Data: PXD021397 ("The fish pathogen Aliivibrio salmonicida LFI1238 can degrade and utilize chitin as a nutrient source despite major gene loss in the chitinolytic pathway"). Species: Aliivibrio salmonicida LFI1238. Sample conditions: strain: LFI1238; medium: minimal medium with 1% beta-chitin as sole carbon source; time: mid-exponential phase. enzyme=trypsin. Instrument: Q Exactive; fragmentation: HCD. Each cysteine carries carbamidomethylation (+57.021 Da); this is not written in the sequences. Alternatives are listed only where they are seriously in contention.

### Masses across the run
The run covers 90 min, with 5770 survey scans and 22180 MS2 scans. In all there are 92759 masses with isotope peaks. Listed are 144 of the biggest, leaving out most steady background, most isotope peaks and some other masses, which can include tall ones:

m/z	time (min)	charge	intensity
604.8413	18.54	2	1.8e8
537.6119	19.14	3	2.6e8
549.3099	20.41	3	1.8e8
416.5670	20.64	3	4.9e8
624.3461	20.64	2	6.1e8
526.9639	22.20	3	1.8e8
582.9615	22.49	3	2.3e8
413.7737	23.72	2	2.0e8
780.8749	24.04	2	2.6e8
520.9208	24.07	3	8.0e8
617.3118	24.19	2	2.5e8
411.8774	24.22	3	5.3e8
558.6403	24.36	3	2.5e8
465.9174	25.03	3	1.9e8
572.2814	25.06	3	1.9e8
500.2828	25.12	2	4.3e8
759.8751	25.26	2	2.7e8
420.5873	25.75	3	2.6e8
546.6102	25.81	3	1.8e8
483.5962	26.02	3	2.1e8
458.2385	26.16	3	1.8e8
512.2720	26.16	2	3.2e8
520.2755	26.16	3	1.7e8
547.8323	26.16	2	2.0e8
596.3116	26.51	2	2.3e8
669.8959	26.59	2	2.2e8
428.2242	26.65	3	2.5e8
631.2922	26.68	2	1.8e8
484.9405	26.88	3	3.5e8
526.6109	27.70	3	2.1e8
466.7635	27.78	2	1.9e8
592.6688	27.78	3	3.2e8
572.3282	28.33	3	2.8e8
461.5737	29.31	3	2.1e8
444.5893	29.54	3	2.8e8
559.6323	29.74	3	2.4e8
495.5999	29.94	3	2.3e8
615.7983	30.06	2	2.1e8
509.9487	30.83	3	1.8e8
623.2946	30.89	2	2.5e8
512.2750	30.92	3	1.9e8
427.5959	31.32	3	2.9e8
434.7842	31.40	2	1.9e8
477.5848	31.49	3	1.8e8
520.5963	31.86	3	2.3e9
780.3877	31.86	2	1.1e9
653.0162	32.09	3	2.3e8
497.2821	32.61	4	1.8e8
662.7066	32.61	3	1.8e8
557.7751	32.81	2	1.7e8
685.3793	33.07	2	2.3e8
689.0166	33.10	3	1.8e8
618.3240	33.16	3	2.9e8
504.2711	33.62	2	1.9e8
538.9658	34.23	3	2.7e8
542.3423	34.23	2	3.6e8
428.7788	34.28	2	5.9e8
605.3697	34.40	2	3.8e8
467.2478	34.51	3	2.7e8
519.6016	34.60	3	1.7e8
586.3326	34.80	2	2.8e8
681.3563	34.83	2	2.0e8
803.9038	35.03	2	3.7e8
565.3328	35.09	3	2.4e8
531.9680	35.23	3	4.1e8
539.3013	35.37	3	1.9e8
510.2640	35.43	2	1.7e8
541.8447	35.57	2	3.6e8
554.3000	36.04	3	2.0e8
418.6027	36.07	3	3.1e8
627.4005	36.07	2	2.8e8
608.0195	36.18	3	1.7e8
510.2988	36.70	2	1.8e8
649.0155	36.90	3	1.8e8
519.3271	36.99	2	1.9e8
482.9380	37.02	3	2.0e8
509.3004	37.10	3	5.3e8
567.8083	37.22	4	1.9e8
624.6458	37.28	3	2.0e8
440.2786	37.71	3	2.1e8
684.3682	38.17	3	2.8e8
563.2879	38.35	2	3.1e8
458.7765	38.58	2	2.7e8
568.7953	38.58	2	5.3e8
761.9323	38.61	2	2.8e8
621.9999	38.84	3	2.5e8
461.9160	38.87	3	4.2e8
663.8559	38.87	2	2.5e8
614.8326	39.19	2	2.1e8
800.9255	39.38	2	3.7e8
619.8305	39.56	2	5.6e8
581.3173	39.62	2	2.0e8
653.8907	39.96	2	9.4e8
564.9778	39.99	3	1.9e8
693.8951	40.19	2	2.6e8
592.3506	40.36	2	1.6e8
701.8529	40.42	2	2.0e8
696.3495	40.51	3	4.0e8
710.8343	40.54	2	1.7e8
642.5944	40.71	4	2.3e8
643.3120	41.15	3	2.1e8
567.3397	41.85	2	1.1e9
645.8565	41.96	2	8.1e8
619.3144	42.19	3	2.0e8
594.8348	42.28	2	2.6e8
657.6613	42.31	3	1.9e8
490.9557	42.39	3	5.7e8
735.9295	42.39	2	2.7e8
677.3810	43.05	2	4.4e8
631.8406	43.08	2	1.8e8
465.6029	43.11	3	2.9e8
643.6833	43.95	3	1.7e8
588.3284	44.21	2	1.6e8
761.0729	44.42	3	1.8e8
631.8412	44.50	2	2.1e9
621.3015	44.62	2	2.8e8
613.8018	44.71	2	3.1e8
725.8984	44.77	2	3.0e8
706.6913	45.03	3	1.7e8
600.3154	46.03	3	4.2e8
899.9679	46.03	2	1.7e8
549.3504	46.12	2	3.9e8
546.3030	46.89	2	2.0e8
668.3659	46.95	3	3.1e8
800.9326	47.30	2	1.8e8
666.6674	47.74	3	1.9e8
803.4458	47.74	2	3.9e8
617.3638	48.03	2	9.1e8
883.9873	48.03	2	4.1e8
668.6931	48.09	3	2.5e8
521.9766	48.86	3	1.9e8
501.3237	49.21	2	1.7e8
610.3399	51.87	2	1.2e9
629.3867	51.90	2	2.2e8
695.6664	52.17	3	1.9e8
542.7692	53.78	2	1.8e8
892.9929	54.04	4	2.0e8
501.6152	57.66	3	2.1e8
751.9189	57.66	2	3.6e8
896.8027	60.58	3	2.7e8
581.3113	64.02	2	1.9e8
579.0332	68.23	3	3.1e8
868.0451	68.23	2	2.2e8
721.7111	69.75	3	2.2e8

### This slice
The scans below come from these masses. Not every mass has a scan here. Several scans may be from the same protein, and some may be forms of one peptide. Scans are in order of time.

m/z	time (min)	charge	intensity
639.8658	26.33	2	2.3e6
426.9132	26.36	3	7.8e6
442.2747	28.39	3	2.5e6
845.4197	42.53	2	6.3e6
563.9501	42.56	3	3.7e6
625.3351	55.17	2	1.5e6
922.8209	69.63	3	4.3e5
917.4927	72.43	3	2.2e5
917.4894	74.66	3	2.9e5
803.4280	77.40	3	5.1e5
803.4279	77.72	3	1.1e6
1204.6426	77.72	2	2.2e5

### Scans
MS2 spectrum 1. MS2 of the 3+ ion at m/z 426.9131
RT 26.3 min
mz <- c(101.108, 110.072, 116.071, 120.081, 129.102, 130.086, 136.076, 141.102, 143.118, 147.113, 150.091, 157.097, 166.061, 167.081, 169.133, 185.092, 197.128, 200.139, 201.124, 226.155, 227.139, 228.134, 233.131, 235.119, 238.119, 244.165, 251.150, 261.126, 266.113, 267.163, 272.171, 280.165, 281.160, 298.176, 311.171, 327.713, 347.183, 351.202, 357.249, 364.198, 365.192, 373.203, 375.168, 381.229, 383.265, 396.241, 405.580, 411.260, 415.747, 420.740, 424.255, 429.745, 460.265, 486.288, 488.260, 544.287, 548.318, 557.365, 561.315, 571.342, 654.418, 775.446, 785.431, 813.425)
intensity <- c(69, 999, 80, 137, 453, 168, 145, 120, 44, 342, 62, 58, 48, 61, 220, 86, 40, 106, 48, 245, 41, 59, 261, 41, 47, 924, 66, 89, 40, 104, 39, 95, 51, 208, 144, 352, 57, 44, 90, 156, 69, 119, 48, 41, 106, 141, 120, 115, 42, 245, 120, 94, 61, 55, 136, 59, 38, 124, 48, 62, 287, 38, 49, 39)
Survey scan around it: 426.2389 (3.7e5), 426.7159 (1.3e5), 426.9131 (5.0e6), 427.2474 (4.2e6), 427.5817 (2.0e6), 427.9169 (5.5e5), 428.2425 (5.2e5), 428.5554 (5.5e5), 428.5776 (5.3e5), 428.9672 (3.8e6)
Peaks accounted for:
147.113,y1
244.165,y2
357.249,y3
557.365,y5
654.418,y6
327.713,y6^2
396.241,y7^2
261.126,b2
375.168,b3
129.102,y1-18
130.086,y1-17
226.155,y2-18
227.139,y2-17
197.128,b2-64
311.171,b3-64
424.255,b4-64
561.315,b5-64
233.131,a2
405.580,prec-64^3
157.097,internal PS-28
167.081,internal PS-18
185.092,internal PS
200.139,internal LN-28
201.124,internal SL
228.134,internal LN
235.119,internal HP
251.150,internal IH
280.165,internal PSL-18
298.176,internal PSL
365.192,internal NIH
411.260,internal PSLL
101.108,Imm-K
110.072,Imm-H
Interpretation: M(ox)LNIHPSLLPK
Match confidence: high
Other possibilities: none
From: Phosphoribosylglycinamide formyltransferase (purN, B6EJU4)

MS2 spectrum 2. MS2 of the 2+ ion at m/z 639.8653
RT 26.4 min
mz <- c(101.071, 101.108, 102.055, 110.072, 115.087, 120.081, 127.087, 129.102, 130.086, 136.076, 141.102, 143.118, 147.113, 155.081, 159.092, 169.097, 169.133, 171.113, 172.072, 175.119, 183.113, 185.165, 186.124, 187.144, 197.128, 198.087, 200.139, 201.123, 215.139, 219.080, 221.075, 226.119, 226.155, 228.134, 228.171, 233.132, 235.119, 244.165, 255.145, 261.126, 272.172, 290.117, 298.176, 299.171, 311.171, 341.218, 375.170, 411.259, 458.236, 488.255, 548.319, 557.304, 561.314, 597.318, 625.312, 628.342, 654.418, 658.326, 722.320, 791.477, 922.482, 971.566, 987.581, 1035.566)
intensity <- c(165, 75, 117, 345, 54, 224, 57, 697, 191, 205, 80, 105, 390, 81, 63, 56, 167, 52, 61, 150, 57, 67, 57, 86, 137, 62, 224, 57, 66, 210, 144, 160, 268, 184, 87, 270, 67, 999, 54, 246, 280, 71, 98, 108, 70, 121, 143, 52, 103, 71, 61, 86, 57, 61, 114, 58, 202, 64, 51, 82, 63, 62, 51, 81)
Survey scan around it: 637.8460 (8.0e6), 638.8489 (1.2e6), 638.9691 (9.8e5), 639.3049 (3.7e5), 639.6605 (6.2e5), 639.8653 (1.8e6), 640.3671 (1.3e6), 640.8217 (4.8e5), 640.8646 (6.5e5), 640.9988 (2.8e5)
Same neutral mass as scan 1, at another charge and at about the same time. Shared peaks include scan 1's b2, b3, y1, y2 and y6.
Peaks accounted for:
147.113,y1
244.165,y2
654.418,y6
791.477,y7
261.126,b2
375.170,b3
488.255,b4
625.312,b5
922.482,b8
1035.566,b9
129.102,y1-18
130.086,y1-17
226.155,y2-18
197.128,b2-64
311.171,b3-64
561.314,b5-64
971.566,b9-64
233.132,a2
597.318,a5
298.176,internal PSL
341.218,internal LNI
411.259,internal PSLL
101.108,Imm-K
110.072,Imm-H
Interpretation: M(ox)LNIHPSLLPK
Match confidence: high
Other possibilities: none
From: Phosphoribosylglycinamide formyltransferase (purN, B6EJU4)

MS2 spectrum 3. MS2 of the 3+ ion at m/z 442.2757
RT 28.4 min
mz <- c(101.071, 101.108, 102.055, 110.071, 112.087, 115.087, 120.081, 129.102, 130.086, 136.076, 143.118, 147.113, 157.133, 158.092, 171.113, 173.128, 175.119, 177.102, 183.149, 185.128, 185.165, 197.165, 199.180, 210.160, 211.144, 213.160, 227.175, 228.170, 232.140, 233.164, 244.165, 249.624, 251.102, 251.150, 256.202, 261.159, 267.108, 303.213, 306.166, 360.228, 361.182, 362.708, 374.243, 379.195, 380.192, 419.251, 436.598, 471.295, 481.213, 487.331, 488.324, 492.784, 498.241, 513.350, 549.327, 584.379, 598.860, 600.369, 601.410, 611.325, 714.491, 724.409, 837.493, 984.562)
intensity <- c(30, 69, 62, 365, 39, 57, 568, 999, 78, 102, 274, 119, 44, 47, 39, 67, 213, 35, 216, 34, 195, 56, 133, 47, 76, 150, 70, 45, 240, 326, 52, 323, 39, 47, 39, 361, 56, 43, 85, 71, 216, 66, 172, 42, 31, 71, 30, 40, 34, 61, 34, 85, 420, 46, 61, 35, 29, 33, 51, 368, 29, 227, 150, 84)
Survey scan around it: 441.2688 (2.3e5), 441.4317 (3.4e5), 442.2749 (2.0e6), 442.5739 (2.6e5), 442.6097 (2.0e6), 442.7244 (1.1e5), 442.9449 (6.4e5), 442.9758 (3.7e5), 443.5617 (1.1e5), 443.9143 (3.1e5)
Peaks accounted for:
175.119,y1
232.140,y2
361.182,y3
498.241,y4
249.624,y4^2
611.325,y5
306.166,y5^2
724.409,y6
362.708,y6^2
837.493,y7
419.251,y7^2
984.562,y8
492.784,y8^2
549.327,y9^2
598.860,y10^2
228.170,b2
488.324,b4
601.410,b5
714.491,b6
158.092,y1-17
481.213,y4-17
210.160,b2-18
211.144,b2-17
471.295,b4-17
584.379,b5-17
101.108,a1
436.598,prec-17^3
185.165,internal VL-28
199.180,internal LL-28
213.160,internal VL
227.175,internal LL
233.164,internal LF-28
251.150,internal LH
261.159,internal LF
267.108,internal HE
360.228,internal VLF
374.243,internal LFL
380.192,internal LHE
487.331,internal LFLL
102.055,Imm-E
110.071,Imm-H
112.087,Imm-R-17
120.081,Imm-F
Interpretation: KVLFLLLHEGR
Match confidence: high
Other possibilities: none
From: Heme transporter protein HuvB, putative periplasmic binding protein (huvB, B6EN28)

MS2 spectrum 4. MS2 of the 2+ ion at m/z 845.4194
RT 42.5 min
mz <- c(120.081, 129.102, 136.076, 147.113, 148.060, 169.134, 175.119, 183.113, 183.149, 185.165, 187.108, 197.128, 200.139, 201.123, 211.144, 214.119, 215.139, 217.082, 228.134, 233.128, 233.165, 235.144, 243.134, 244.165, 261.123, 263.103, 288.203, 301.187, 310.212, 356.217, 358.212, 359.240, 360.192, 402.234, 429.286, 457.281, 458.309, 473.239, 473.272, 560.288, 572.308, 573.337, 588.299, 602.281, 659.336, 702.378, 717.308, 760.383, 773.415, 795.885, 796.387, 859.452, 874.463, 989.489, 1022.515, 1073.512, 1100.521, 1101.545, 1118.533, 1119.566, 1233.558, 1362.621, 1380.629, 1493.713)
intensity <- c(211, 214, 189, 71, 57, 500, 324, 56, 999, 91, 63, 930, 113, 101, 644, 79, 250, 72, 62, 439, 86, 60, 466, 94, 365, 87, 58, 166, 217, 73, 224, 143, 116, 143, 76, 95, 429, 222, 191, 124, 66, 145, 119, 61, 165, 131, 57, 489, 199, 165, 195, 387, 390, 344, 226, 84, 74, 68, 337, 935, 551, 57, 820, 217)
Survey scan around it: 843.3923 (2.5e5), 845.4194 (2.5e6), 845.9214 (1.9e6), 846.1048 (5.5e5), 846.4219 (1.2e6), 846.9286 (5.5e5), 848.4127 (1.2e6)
Peaks accounted for:
175.119,y1
288.203,y2
359.240,y3
458.309,y4
573.337,y5
702.378,y6
773.415,y7
874.463,y8
989.489,y9
1118.533,y10
1233.558,y11
1380.629,y12
1493.713,y13
795.885,y14^2
197.128,b2
310.212,b3
457.281,b4
572.308,b5
1100.521,y10-18
1362.621,y12-18
169.134,a2
429.286,a4
183.149,internal PI-28
211.144,internal PI
217.082,internal DT
263.103,internal FD
358.212,internal PIF
473.239,internal PIFD
602.281,internal PIFDE
717.308,internal PIFDED
120.081,Imm-F
796.387,y14^2 M+1
Interpretation: VPIFDEDTAEDVALR
Match confidence: high
Other possibilities: none
From: Phosphoribosylglycinamide formyltransferase (purN, B6EJU4)

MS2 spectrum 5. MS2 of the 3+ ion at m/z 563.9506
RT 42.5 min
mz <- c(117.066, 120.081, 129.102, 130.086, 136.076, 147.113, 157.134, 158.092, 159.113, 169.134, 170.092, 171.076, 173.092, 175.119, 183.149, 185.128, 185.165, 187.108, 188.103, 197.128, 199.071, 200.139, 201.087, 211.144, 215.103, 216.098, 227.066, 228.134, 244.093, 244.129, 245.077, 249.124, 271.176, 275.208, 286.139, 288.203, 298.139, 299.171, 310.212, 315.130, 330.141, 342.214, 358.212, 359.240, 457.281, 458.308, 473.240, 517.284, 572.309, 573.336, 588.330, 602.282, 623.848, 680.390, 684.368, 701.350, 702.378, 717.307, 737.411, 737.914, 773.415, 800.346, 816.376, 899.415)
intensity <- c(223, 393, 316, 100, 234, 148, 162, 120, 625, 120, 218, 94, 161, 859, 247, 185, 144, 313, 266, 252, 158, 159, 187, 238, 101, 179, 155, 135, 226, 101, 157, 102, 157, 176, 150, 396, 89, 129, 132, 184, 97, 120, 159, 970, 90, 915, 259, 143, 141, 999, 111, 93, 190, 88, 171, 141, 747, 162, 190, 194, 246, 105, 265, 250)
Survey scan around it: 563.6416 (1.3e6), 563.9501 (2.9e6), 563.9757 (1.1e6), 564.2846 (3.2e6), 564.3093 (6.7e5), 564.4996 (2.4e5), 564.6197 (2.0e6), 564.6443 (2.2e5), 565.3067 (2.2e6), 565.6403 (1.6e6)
The same neutral mass as scan 4, in a different charge state and at about the same time. Recurring here: that scan's b5, y1, y2, y3, y4, y5, y6 and y7.
Peaks accounted for:
175.119,y1
288.203,y2
359.240,y3
458.308,y4
573.336,y5
702.378,y6
773.415,y7
197.128,b2
310.212,b3
457.281,b4
572.309,b5
701.350,b6
816.376,b7
158.092,y1-17
271.176,y2-17
342.214,y3-17
684.368,y6-18
899.415,b8-18
169.134,a2
157.134,internal AL-28
173.092,internal TA
183.149,internal PI-28
185.128,internal AL
187.108,internal DV-28
201.087,internal AE
211.144,internal PI
215.103,internal DV
227.066,internal DE-18
245.077,internal DE
286.139,internal DVA
358.212,internal PIF
473.240,internal PIFD
602.282,internal PIFDE
717.307,internal PIFDED
120.081,Imm-F
Interpretation: VPIFDEDTAEDVALR
Match confidence: high
Other possibilities: none
From: Phosphoribosylglycinamide formyltransferase (purN, B6EJU4)

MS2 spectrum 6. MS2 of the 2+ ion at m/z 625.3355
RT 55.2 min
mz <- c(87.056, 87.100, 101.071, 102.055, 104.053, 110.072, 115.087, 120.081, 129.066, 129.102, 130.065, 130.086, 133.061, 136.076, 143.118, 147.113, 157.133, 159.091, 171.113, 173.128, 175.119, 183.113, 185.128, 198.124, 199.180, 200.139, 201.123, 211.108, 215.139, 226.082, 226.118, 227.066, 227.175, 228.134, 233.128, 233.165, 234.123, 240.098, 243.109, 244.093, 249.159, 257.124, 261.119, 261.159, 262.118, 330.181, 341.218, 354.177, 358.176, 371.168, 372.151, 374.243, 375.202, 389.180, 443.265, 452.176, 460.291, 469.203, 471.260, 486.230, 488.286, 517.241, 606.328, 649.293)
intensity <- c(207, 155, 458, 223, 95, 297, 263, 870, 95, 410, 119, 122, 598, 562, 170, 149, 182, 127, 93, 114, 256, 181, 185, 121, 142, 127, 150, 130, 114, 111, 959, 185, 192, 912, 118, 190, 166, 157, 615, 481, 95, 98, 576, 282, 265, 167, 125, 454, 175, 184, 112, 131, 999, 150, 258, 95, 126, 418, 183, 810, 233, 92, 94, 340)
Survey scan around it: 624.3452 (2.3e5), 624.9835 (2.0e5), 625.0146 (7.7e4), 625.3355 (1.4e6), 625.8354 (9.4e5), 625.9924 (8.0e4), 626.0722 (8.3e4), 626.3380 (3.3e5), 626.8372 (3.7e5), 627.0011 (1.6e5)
Peaks accounted for:
133.061,y1
261.119,y2
389.180,y3
486.230,y4
649.293,y5
228.134,b2
375.202,b3
488.286,b4
243.109,y2-18
244.093,y2-17
371.168,y3-18
372.151,y3-17
469.203,y4-17
211.108,b2-17
358.176,b3-17
471.260,b4-17
200.139,a2
460.291,a4
198.124,internal PQ-28
199.180,internal LL-28
226.118,internal PQ
227.175,internal LL
233.165,internal FL-28
234.123,internal NF-28
257.124,internal QQ
261.159,internal FL
262.118,internal NF
354.177,internal PQQ
374.243,internal FLL
517.241,internal YPQQ
87.056,Imm-N
101.071,Imm-Q
120.081,Imm-F
136.076,Imm-Y
Interpretation: LNFLLYPQQN
Match confidence: high
Other possibilities: none
From: Heme transporter protein HuvB, putative periplasmic binding protein (huvB, B6EN28)

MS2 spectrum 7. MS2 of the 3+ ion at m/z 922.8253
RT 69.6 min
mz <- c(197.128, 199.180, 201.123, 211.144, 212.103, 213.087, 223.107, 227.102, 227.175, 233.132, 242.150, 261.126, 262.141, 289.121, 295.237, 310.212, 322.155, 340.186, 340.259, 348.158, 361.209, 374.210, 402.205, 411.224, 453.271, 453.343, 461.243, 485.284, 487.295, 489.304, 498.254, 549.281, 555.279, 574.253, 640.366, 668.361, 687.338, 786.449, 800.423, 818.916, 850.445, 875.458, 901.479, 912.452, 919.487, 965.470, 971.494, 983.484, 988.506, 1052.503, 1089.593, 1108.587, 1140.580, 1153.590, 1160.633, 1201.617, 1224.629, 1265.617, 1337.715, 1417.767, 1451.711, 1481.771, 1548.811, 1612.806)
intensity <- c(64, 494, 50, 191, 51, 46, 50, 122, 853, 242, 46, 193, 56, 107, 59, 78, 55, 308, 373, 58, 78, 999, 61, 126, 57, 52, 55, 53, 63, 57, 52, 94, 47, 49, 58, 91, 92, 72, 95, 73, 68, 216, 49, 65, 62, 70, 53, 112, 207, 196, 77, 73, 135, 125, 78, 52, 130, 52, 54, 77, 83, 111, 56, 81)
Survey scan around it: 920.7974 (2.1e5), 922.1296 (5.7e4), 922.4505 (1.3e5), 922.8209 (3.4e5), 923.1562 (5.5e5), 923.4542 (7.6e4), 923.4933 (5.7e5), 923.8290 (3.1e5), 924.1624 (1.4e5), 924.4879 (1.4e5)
Peaks accounted for:
262.141,y2
361.209,y3
489.304,y4
912.452,y7
983.484,y8
1153.590,y10
1224.629,y11
1337.715,y12
1481.771,y14
1612.806,y15
1140.580,y22^2
227.175,b2
374.210,b3
487.295,b4
919.487,y8-64
965.470,y8-18
1089.593,y10-64
1160.633,y11-64
1417.767,y14-64
1548.811,y15-64
1108.587,y22-64^2
310.212,b3-64
199.180,a2
201.123,internal SI
211.144,internal LP
233.132,internal IM(ox)-28
242.150,internal IAG
261.126,internal IM(ox)
340.186,internal PLE
411.224,internal PLEA
453.271,internal LPLE
498.254,internal PLEAS
555.279,internal PLEASG
Interpretation: IIM(ox)LPLEASGLMGSIAGIAEM(ox)FKVDK
Match confidence: high
Other possibilities: none
From: Protein QmcA (VSAL_II0280, B6EQQ6)

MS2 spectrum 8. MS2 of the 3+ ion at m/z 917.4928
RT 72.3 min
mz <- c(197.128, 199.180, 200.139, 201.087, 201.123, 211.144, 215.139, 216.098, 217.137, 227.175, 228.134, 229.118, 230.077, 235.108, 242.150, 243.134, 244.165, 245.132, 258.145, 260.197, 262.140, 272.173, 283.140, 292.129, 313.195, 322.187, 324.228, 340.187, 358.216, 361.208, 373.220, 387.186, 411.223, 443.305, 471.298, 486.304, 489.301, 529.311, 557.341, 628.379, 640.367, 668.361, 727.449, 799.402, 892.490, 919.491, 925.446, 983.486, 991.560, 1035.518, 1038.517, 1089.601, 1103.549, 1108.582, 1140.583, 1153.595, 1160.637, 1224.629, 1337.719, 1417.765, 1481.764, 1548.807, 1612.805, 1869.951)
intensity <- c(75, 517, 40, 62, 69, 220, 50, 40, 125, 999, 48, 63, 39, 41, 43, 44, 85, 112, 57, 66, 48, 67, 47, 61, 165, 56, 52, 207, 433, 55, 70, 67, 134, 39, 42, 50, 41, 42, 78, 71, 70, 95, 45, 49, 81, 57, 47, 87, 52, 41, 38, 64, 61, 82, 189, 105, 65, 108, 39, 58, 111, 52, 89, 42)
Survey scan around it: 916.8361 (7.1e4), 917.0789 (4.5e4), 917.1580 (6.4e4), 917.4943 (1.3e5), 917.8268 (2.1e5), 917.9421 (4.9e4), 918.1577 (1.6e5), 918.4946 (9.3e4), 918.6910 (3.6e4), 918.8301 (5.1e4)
Relative to scan 7, this peptide measures about 16.00 Da lighter. Shared peaks include that scan's y4, y8, y10, y11, y12, y14, y15 and y22^2. Shifted by that mass: scan 7's b3 to 358.216, b4 to 471.298.
Peaks accounted for:
262.140,y2
361.208,y3
489.301,y4
983.486,y8
1153.595,y10
1224.629,y11
1337.719,y12
1481.764,y14
1612.805,y15
1869.951,y18
1035.518,y20^2
1140.583,y22^2
227.175,b2
358.216,b3
471.298,b4
919.491,y8-64
1160.637,y11-64
1417.765,y14-64
1548.807,y15-64
1108.582,y22-64^2
199.180,a2
443.305,a4
201.087,internal EA
201.123,internal SI
211.144,internal LP
215.139,internal LE-28
216.098,internal ASG
217.137,internal IM-28
242.150,internal IAG
243.134,internal LE
245.132,internal IM
258.145,internal SGL
324.228,internal LPL
340.187,internal PLE
411.223,internal PLEA
Interpretation: IIMLPLEASGLMGSIAGIAEM(ox)FKVDK
Match confidence: high
Other possibilities: none
From: Protein QmcA (VSAL_II0280, B6EQQ6)

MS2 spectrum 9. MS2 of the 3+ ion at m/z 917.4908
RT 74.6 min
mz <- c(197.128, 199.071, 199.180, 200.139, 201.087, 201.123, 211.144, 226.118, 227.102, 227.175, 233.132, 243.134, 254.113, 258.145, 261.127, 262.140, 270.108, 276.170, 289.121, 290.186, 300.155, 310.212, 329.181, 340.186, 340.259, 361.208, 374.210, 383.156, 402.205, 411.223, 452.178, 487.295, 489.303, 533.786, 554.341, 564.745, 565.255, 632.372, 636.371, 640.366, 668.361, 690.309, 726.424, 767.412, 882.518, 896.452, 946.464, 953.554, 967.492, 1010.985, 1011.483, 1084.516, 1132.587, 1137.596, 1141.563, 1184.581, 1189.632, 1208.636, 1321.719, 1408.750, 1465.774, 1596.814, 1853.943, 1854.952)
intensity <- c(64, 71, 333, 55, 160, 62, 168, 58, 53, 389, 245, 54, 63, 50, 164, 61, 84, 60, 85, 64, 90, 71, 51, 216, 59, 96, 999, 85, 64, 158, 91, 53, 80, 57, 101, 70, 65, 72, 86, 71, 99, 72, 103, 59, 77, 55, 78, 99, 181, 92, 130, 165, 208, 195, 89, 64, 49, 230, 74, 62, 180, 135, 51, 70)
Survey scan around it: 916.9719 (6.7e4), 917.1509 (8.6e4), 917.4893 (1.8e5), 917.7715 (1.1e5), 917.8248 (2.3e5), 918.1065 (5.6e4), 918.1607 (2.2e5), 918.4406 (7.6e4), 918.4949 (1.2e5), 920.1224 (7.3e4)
The same precursor as scan 8, but 2 min later. A modification may sit on another residue here, which would move the fragments between the two sites. Recurring here: scan 8's b2, y2, y3 and y4.
Peaks accounted for:
262.140,y2
361.208,y3
489.303,y4
636.371,y5
767.412,y6
896.452,y7
967.492,y8
1137.596,y10
1208.636,y11
1321.719,y12
1408.750,y13
1465.774,y14
1596.814,y15
1853.943,y18
1132.587,y22^2
227.175,b2
374.210,b3
487.295,b4
310.212,b3-64
199.180,a2
201.087,internal EA
201.123,internal SI
211.144,internal LP
233.132,internal IM(ox)-28
243.134,internal LE
258.145,internal SGL
261.127,internal IM(ox)
276.170,internal FK
329.181,internal ASGL
340.186,internal PLE
411.223,internal PLEA
1854.952,y18 M+1
Interpretation: IIM(ox)LPLEASGLMGSIAGIAEMFKVDK
Match confidence: high
Other possibilities: none
From: Protein QmcA (VSAL_II0280, B6EQQ6)

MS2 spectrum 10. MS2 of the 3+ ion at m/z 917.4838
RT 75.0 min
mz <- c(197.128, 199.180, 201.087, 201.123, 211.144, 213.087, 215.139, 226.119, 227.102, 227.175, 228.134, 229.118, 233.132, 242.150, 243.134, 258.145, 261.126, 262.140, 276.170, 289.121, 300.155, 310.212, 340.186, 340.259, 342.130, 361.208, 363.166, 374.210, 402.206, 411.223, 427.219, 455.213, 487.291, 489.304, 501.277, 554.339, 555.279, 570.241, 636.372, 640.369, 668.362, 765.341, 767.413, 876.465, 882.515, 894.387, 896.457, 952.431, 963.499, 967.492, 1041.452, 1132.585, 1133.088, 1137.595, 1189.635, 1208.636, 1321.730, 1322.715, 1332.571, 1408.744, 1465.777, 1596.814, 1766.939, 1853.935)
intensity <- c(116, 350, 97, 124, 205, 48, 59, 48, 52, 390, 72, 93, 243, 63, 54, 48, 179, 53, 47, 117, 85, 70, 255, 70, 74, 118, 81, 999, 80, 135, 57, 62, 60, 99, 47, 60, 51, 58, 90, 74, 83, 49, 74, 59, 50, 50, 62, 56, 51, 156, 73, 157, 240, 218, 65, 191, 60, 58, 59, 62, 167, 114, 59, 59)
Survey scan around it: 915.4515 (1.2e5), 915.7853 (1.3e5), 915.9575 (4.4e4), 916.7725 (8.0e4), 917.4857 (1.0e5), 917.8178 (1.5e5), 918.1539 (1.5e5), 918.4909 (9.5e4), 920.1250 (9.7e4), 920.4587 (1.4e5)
Same precursor as scan 9 and at about the same time. The peaks in common include that scan's y10, y11, y12, y13, y14, y15, y18 and y22^2.
Peaks accounted for:
262.140,y2
361.208,y3
489.304,y4
636.372,y5
767.413,y6
896.457,y7
967.492,y8
1137.595,y10
1208.636,y11
1321.730,y12
1408.744,y13
1465.777,y14
1596.814,y15
1766.939,y17
1853.935,y18
1132.585,y22^2
227.175,b2
374.210,b3
487.291,b4
310.212,b3-64
199.180,a2
201.087,internal EA
201.123,internal SI
211.144,internal LP
215.139,internal LE-28
233.132,internal IM(ox)-28
242.150,internal IAG
243.134,internal LE
258.145,internal SGL
261.126,internal IM(ox)
276.170,internal FK
340.186,internal PLE
411.223,internal PLEA
555.279,internal PLEASG
1133.088,y22^2 M+1
Interpretation: IIM(ox)LPLEASGLMGSIAGIAEMFKVDK
Match confidence: fairly high
Other possibilities: none
From: Protein QmcA (VSAL_II0280, B6EQQ6)

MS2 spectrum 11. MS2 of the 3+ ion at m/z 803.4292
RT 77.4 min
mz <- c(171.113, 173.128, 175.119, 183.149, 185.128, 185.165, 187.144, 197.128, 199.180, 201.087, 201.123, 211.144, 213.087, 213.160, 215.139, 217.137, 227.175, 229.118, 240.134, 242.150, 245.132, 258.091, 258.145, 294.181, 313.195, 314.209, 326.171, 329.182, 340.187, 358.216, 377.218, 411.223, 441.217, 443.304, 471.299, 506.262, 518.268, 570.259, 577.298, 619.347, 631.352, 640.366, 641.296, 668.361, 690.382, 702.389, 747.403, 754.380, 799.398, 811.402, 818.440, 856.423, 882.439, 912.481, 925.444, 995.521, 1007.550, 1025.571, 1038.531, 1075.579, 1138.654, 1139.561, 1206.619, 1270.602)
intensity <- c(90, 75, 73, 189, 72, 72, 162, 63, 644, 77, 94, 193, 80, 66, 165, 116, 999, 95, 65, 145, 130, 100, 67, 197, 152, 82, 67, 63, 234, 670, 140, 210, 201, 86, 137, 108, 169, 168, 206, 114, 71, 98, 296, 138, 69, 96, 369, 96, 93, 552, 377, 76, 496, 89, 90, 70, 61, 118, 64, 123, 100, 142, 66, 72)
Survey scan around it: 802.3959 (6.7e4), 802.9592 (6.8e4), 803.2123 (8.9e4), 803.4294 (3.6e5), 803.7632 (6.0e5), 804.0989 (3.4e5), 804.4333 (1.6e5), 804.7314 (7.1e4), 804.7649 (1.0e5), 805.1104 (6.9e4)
Compared with scan 8, this peptide measures about 342.19 Da lighter. Shared peaks include that scan's b2, b3 and b4. Shifted by that mass: that scan's y8 to 641.296 (y5 here), y10 to 811.402 (y7 here), y11 to 882.439 (y8 here), y12 to 995.521 (y9 here).
Peaks accounted for:
294.181,y2
441.217,y3
570.259,y4
641.296,y5
754.380,y6
811.402,y7
882.439,y8
995.521,y9
227.175,b2
358.216,b3
471.299,b4
1025.571,b10
1138.654,b11
377.218,y3-64
506.262,y4-64
577.298,y5-64
690.382,y6-64
747.403,y7-64
818.440,y8-64
1075.579,y11-64
1206.619,y12-64
1007.550,b10-18
199.180,a2
443.304,a4
171.113,internal GL
173.128,internal SI-28
183.149,internal LP-28
185.128,internal IA
201.087,internal EA
201.123,internal SI
211.144,internal LP
217.137,internal IM-28
240.134,internal SGL-18
242.150,internal IAG
245.132,internal IM
258.145,internal SGL
329.182,internal ASGL
340.187,internal PLE
411.223,internal PLEA
Interpretation: IIMLPLEASGLMGSIAGIAEM(ox)FK
Match confidence: high
Other possibilities: none
From: Protein QmcA (VSAL_II0280, B6EQQ6)

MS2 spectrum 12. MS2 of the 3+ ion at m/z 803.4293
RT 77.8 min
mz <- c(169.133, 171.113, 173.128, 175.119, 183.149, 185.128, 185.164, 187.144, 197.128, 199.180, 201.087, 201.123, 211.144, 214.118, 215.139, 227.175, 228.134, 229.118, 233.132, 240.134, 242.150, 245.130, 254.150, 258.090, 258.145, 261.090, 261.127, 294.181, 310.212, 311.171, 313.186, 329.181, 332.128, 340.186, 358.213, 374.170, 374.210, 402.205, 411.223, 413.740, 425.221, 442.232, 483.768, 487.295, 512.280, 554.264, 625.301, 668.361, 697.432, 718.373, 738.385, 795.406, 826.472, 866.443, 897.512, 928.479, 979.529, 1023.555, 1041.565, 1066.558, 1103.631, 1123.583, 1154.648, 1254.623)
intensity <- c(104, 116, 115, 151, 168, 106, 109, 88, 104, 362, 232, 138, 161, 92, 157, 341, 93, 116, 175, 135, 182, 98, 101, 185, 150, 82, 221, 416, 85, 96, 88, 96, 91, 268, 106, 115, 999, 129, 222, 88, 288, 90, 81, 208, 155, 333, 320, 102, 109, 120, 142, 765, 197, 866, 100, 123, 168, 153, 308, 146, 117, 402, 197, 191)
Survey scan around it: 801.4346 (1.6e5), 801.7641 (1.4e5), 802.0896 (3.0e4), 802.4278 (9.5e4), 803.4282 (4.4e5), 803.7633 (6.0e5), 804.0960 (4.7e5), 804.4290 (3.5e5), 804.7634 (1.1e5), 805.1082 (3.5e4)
Relative to scan 10, this peptide measures about 342.16 Da lighter. The peaks in common include that scan's b2, b3 and b4. Moved by the same mass: that scan's y13 to 1066.558 (y10 here), y15 to 1254.623 (y12 here).
Peaks accounted for:
294.181,y2
425.221,y3
554.264,y4
625.301,y5
738.385,y6
795.406,y7
866.443,y8
979.529,y9
1066.558,y10
1123.583,y11
1254.623,y12
227.175,b2
374.210,b3
487.295,b4
697.432,b6
826.472,b7
897.512,b8
1041.565,b10
1154.648,b11
310.212,b3-64
1023.555,b10-18
199.180,a2
171.113,internal GL
173.128,internal SI-28
183.149,internal LP-28
185.128,internal IA
201.087,internal EA
201.123,internal SI
211.144,internal LP
233.132,internal IM(ox)-28
240.134,internal SGL-18
242.150,internal IAG
245.130,internal LM
258.145,internal SGL
261.090,internal EM
261.127,internal IM(ox)
313.186,internal AGIA
329.181,internal ASGL
332.128,internal AEM
340.186,internal PLE
411.223,internal PLEA
Interpretation: IIM(ox)LPLEASGLMGSIAGIAEMFK
Match confidence: high
Other possibilities: none
From: Protein QmcA (VSAL_II0280, B6EQQ6)

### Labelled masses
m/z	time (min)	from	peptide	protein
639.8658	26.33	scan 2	M(ox)LNIHPSLLPK	purN
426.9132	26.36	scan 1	M(ox)LNIHPSLLPK	purN
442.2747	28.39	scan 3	KVLFLLLHEGR	huvB
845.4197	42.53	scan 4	VPIFDEDTAEDVALR	purN
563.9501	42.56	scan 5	VPIFDEDTAEDVALR	purN
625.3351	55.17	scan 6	LNFLLYPQQN	huvB
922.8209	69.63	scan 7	IIM(ox)LPLEASGLMGSIAGIAEM(ox)FKVDK	Protein QmcA (B6EQQ6)
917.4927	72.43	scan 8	IIMLPLEASGLMGSIAGIAEM(ox)FKVDK	Protein QmcA (B6EQQ6)
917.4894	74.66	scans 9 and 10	IIM(ox)LPLEASGLMGSIAGIAEMFKVDK	Protein QmcA (B6EQQ6)
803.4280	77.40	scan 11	IIMLPLEASGLMGSIAGIAEM(ox)FK	Protein QmcA (B6EQQ6)
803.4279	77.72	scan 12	IIM(ox)LPLEASGLMGSIAGIAEMFK	Protein QmcA (B6EQQ6)
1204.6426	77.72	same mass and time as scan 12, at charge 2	IIM(ox)LPLEASGLMGSIAGIAEMFK	Protein QmcA (B6EQQ6)

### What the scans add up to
- Scans 1, 2, 4 and 5: 2 peptides of Phosphoribosylglycinamide formyltransferase (purN, B6EJU4). These scans cover residues 106-116 and 156-170 of its 214 residues.
- Scans 3 and 6: 2 peptides of Heme transporter protein HuvB, putative periplasmic binding protein (huvB, B6EN28). These scans cover residues 167-177 and 281-290 of its 290 residues.
- Scans 7, 8, 9, 10, 11 and 12: 2 peptides of Protein QmcA (VSAL_II0280, B6EQQ6). These scans cover residues 278-303 of its 307 residues.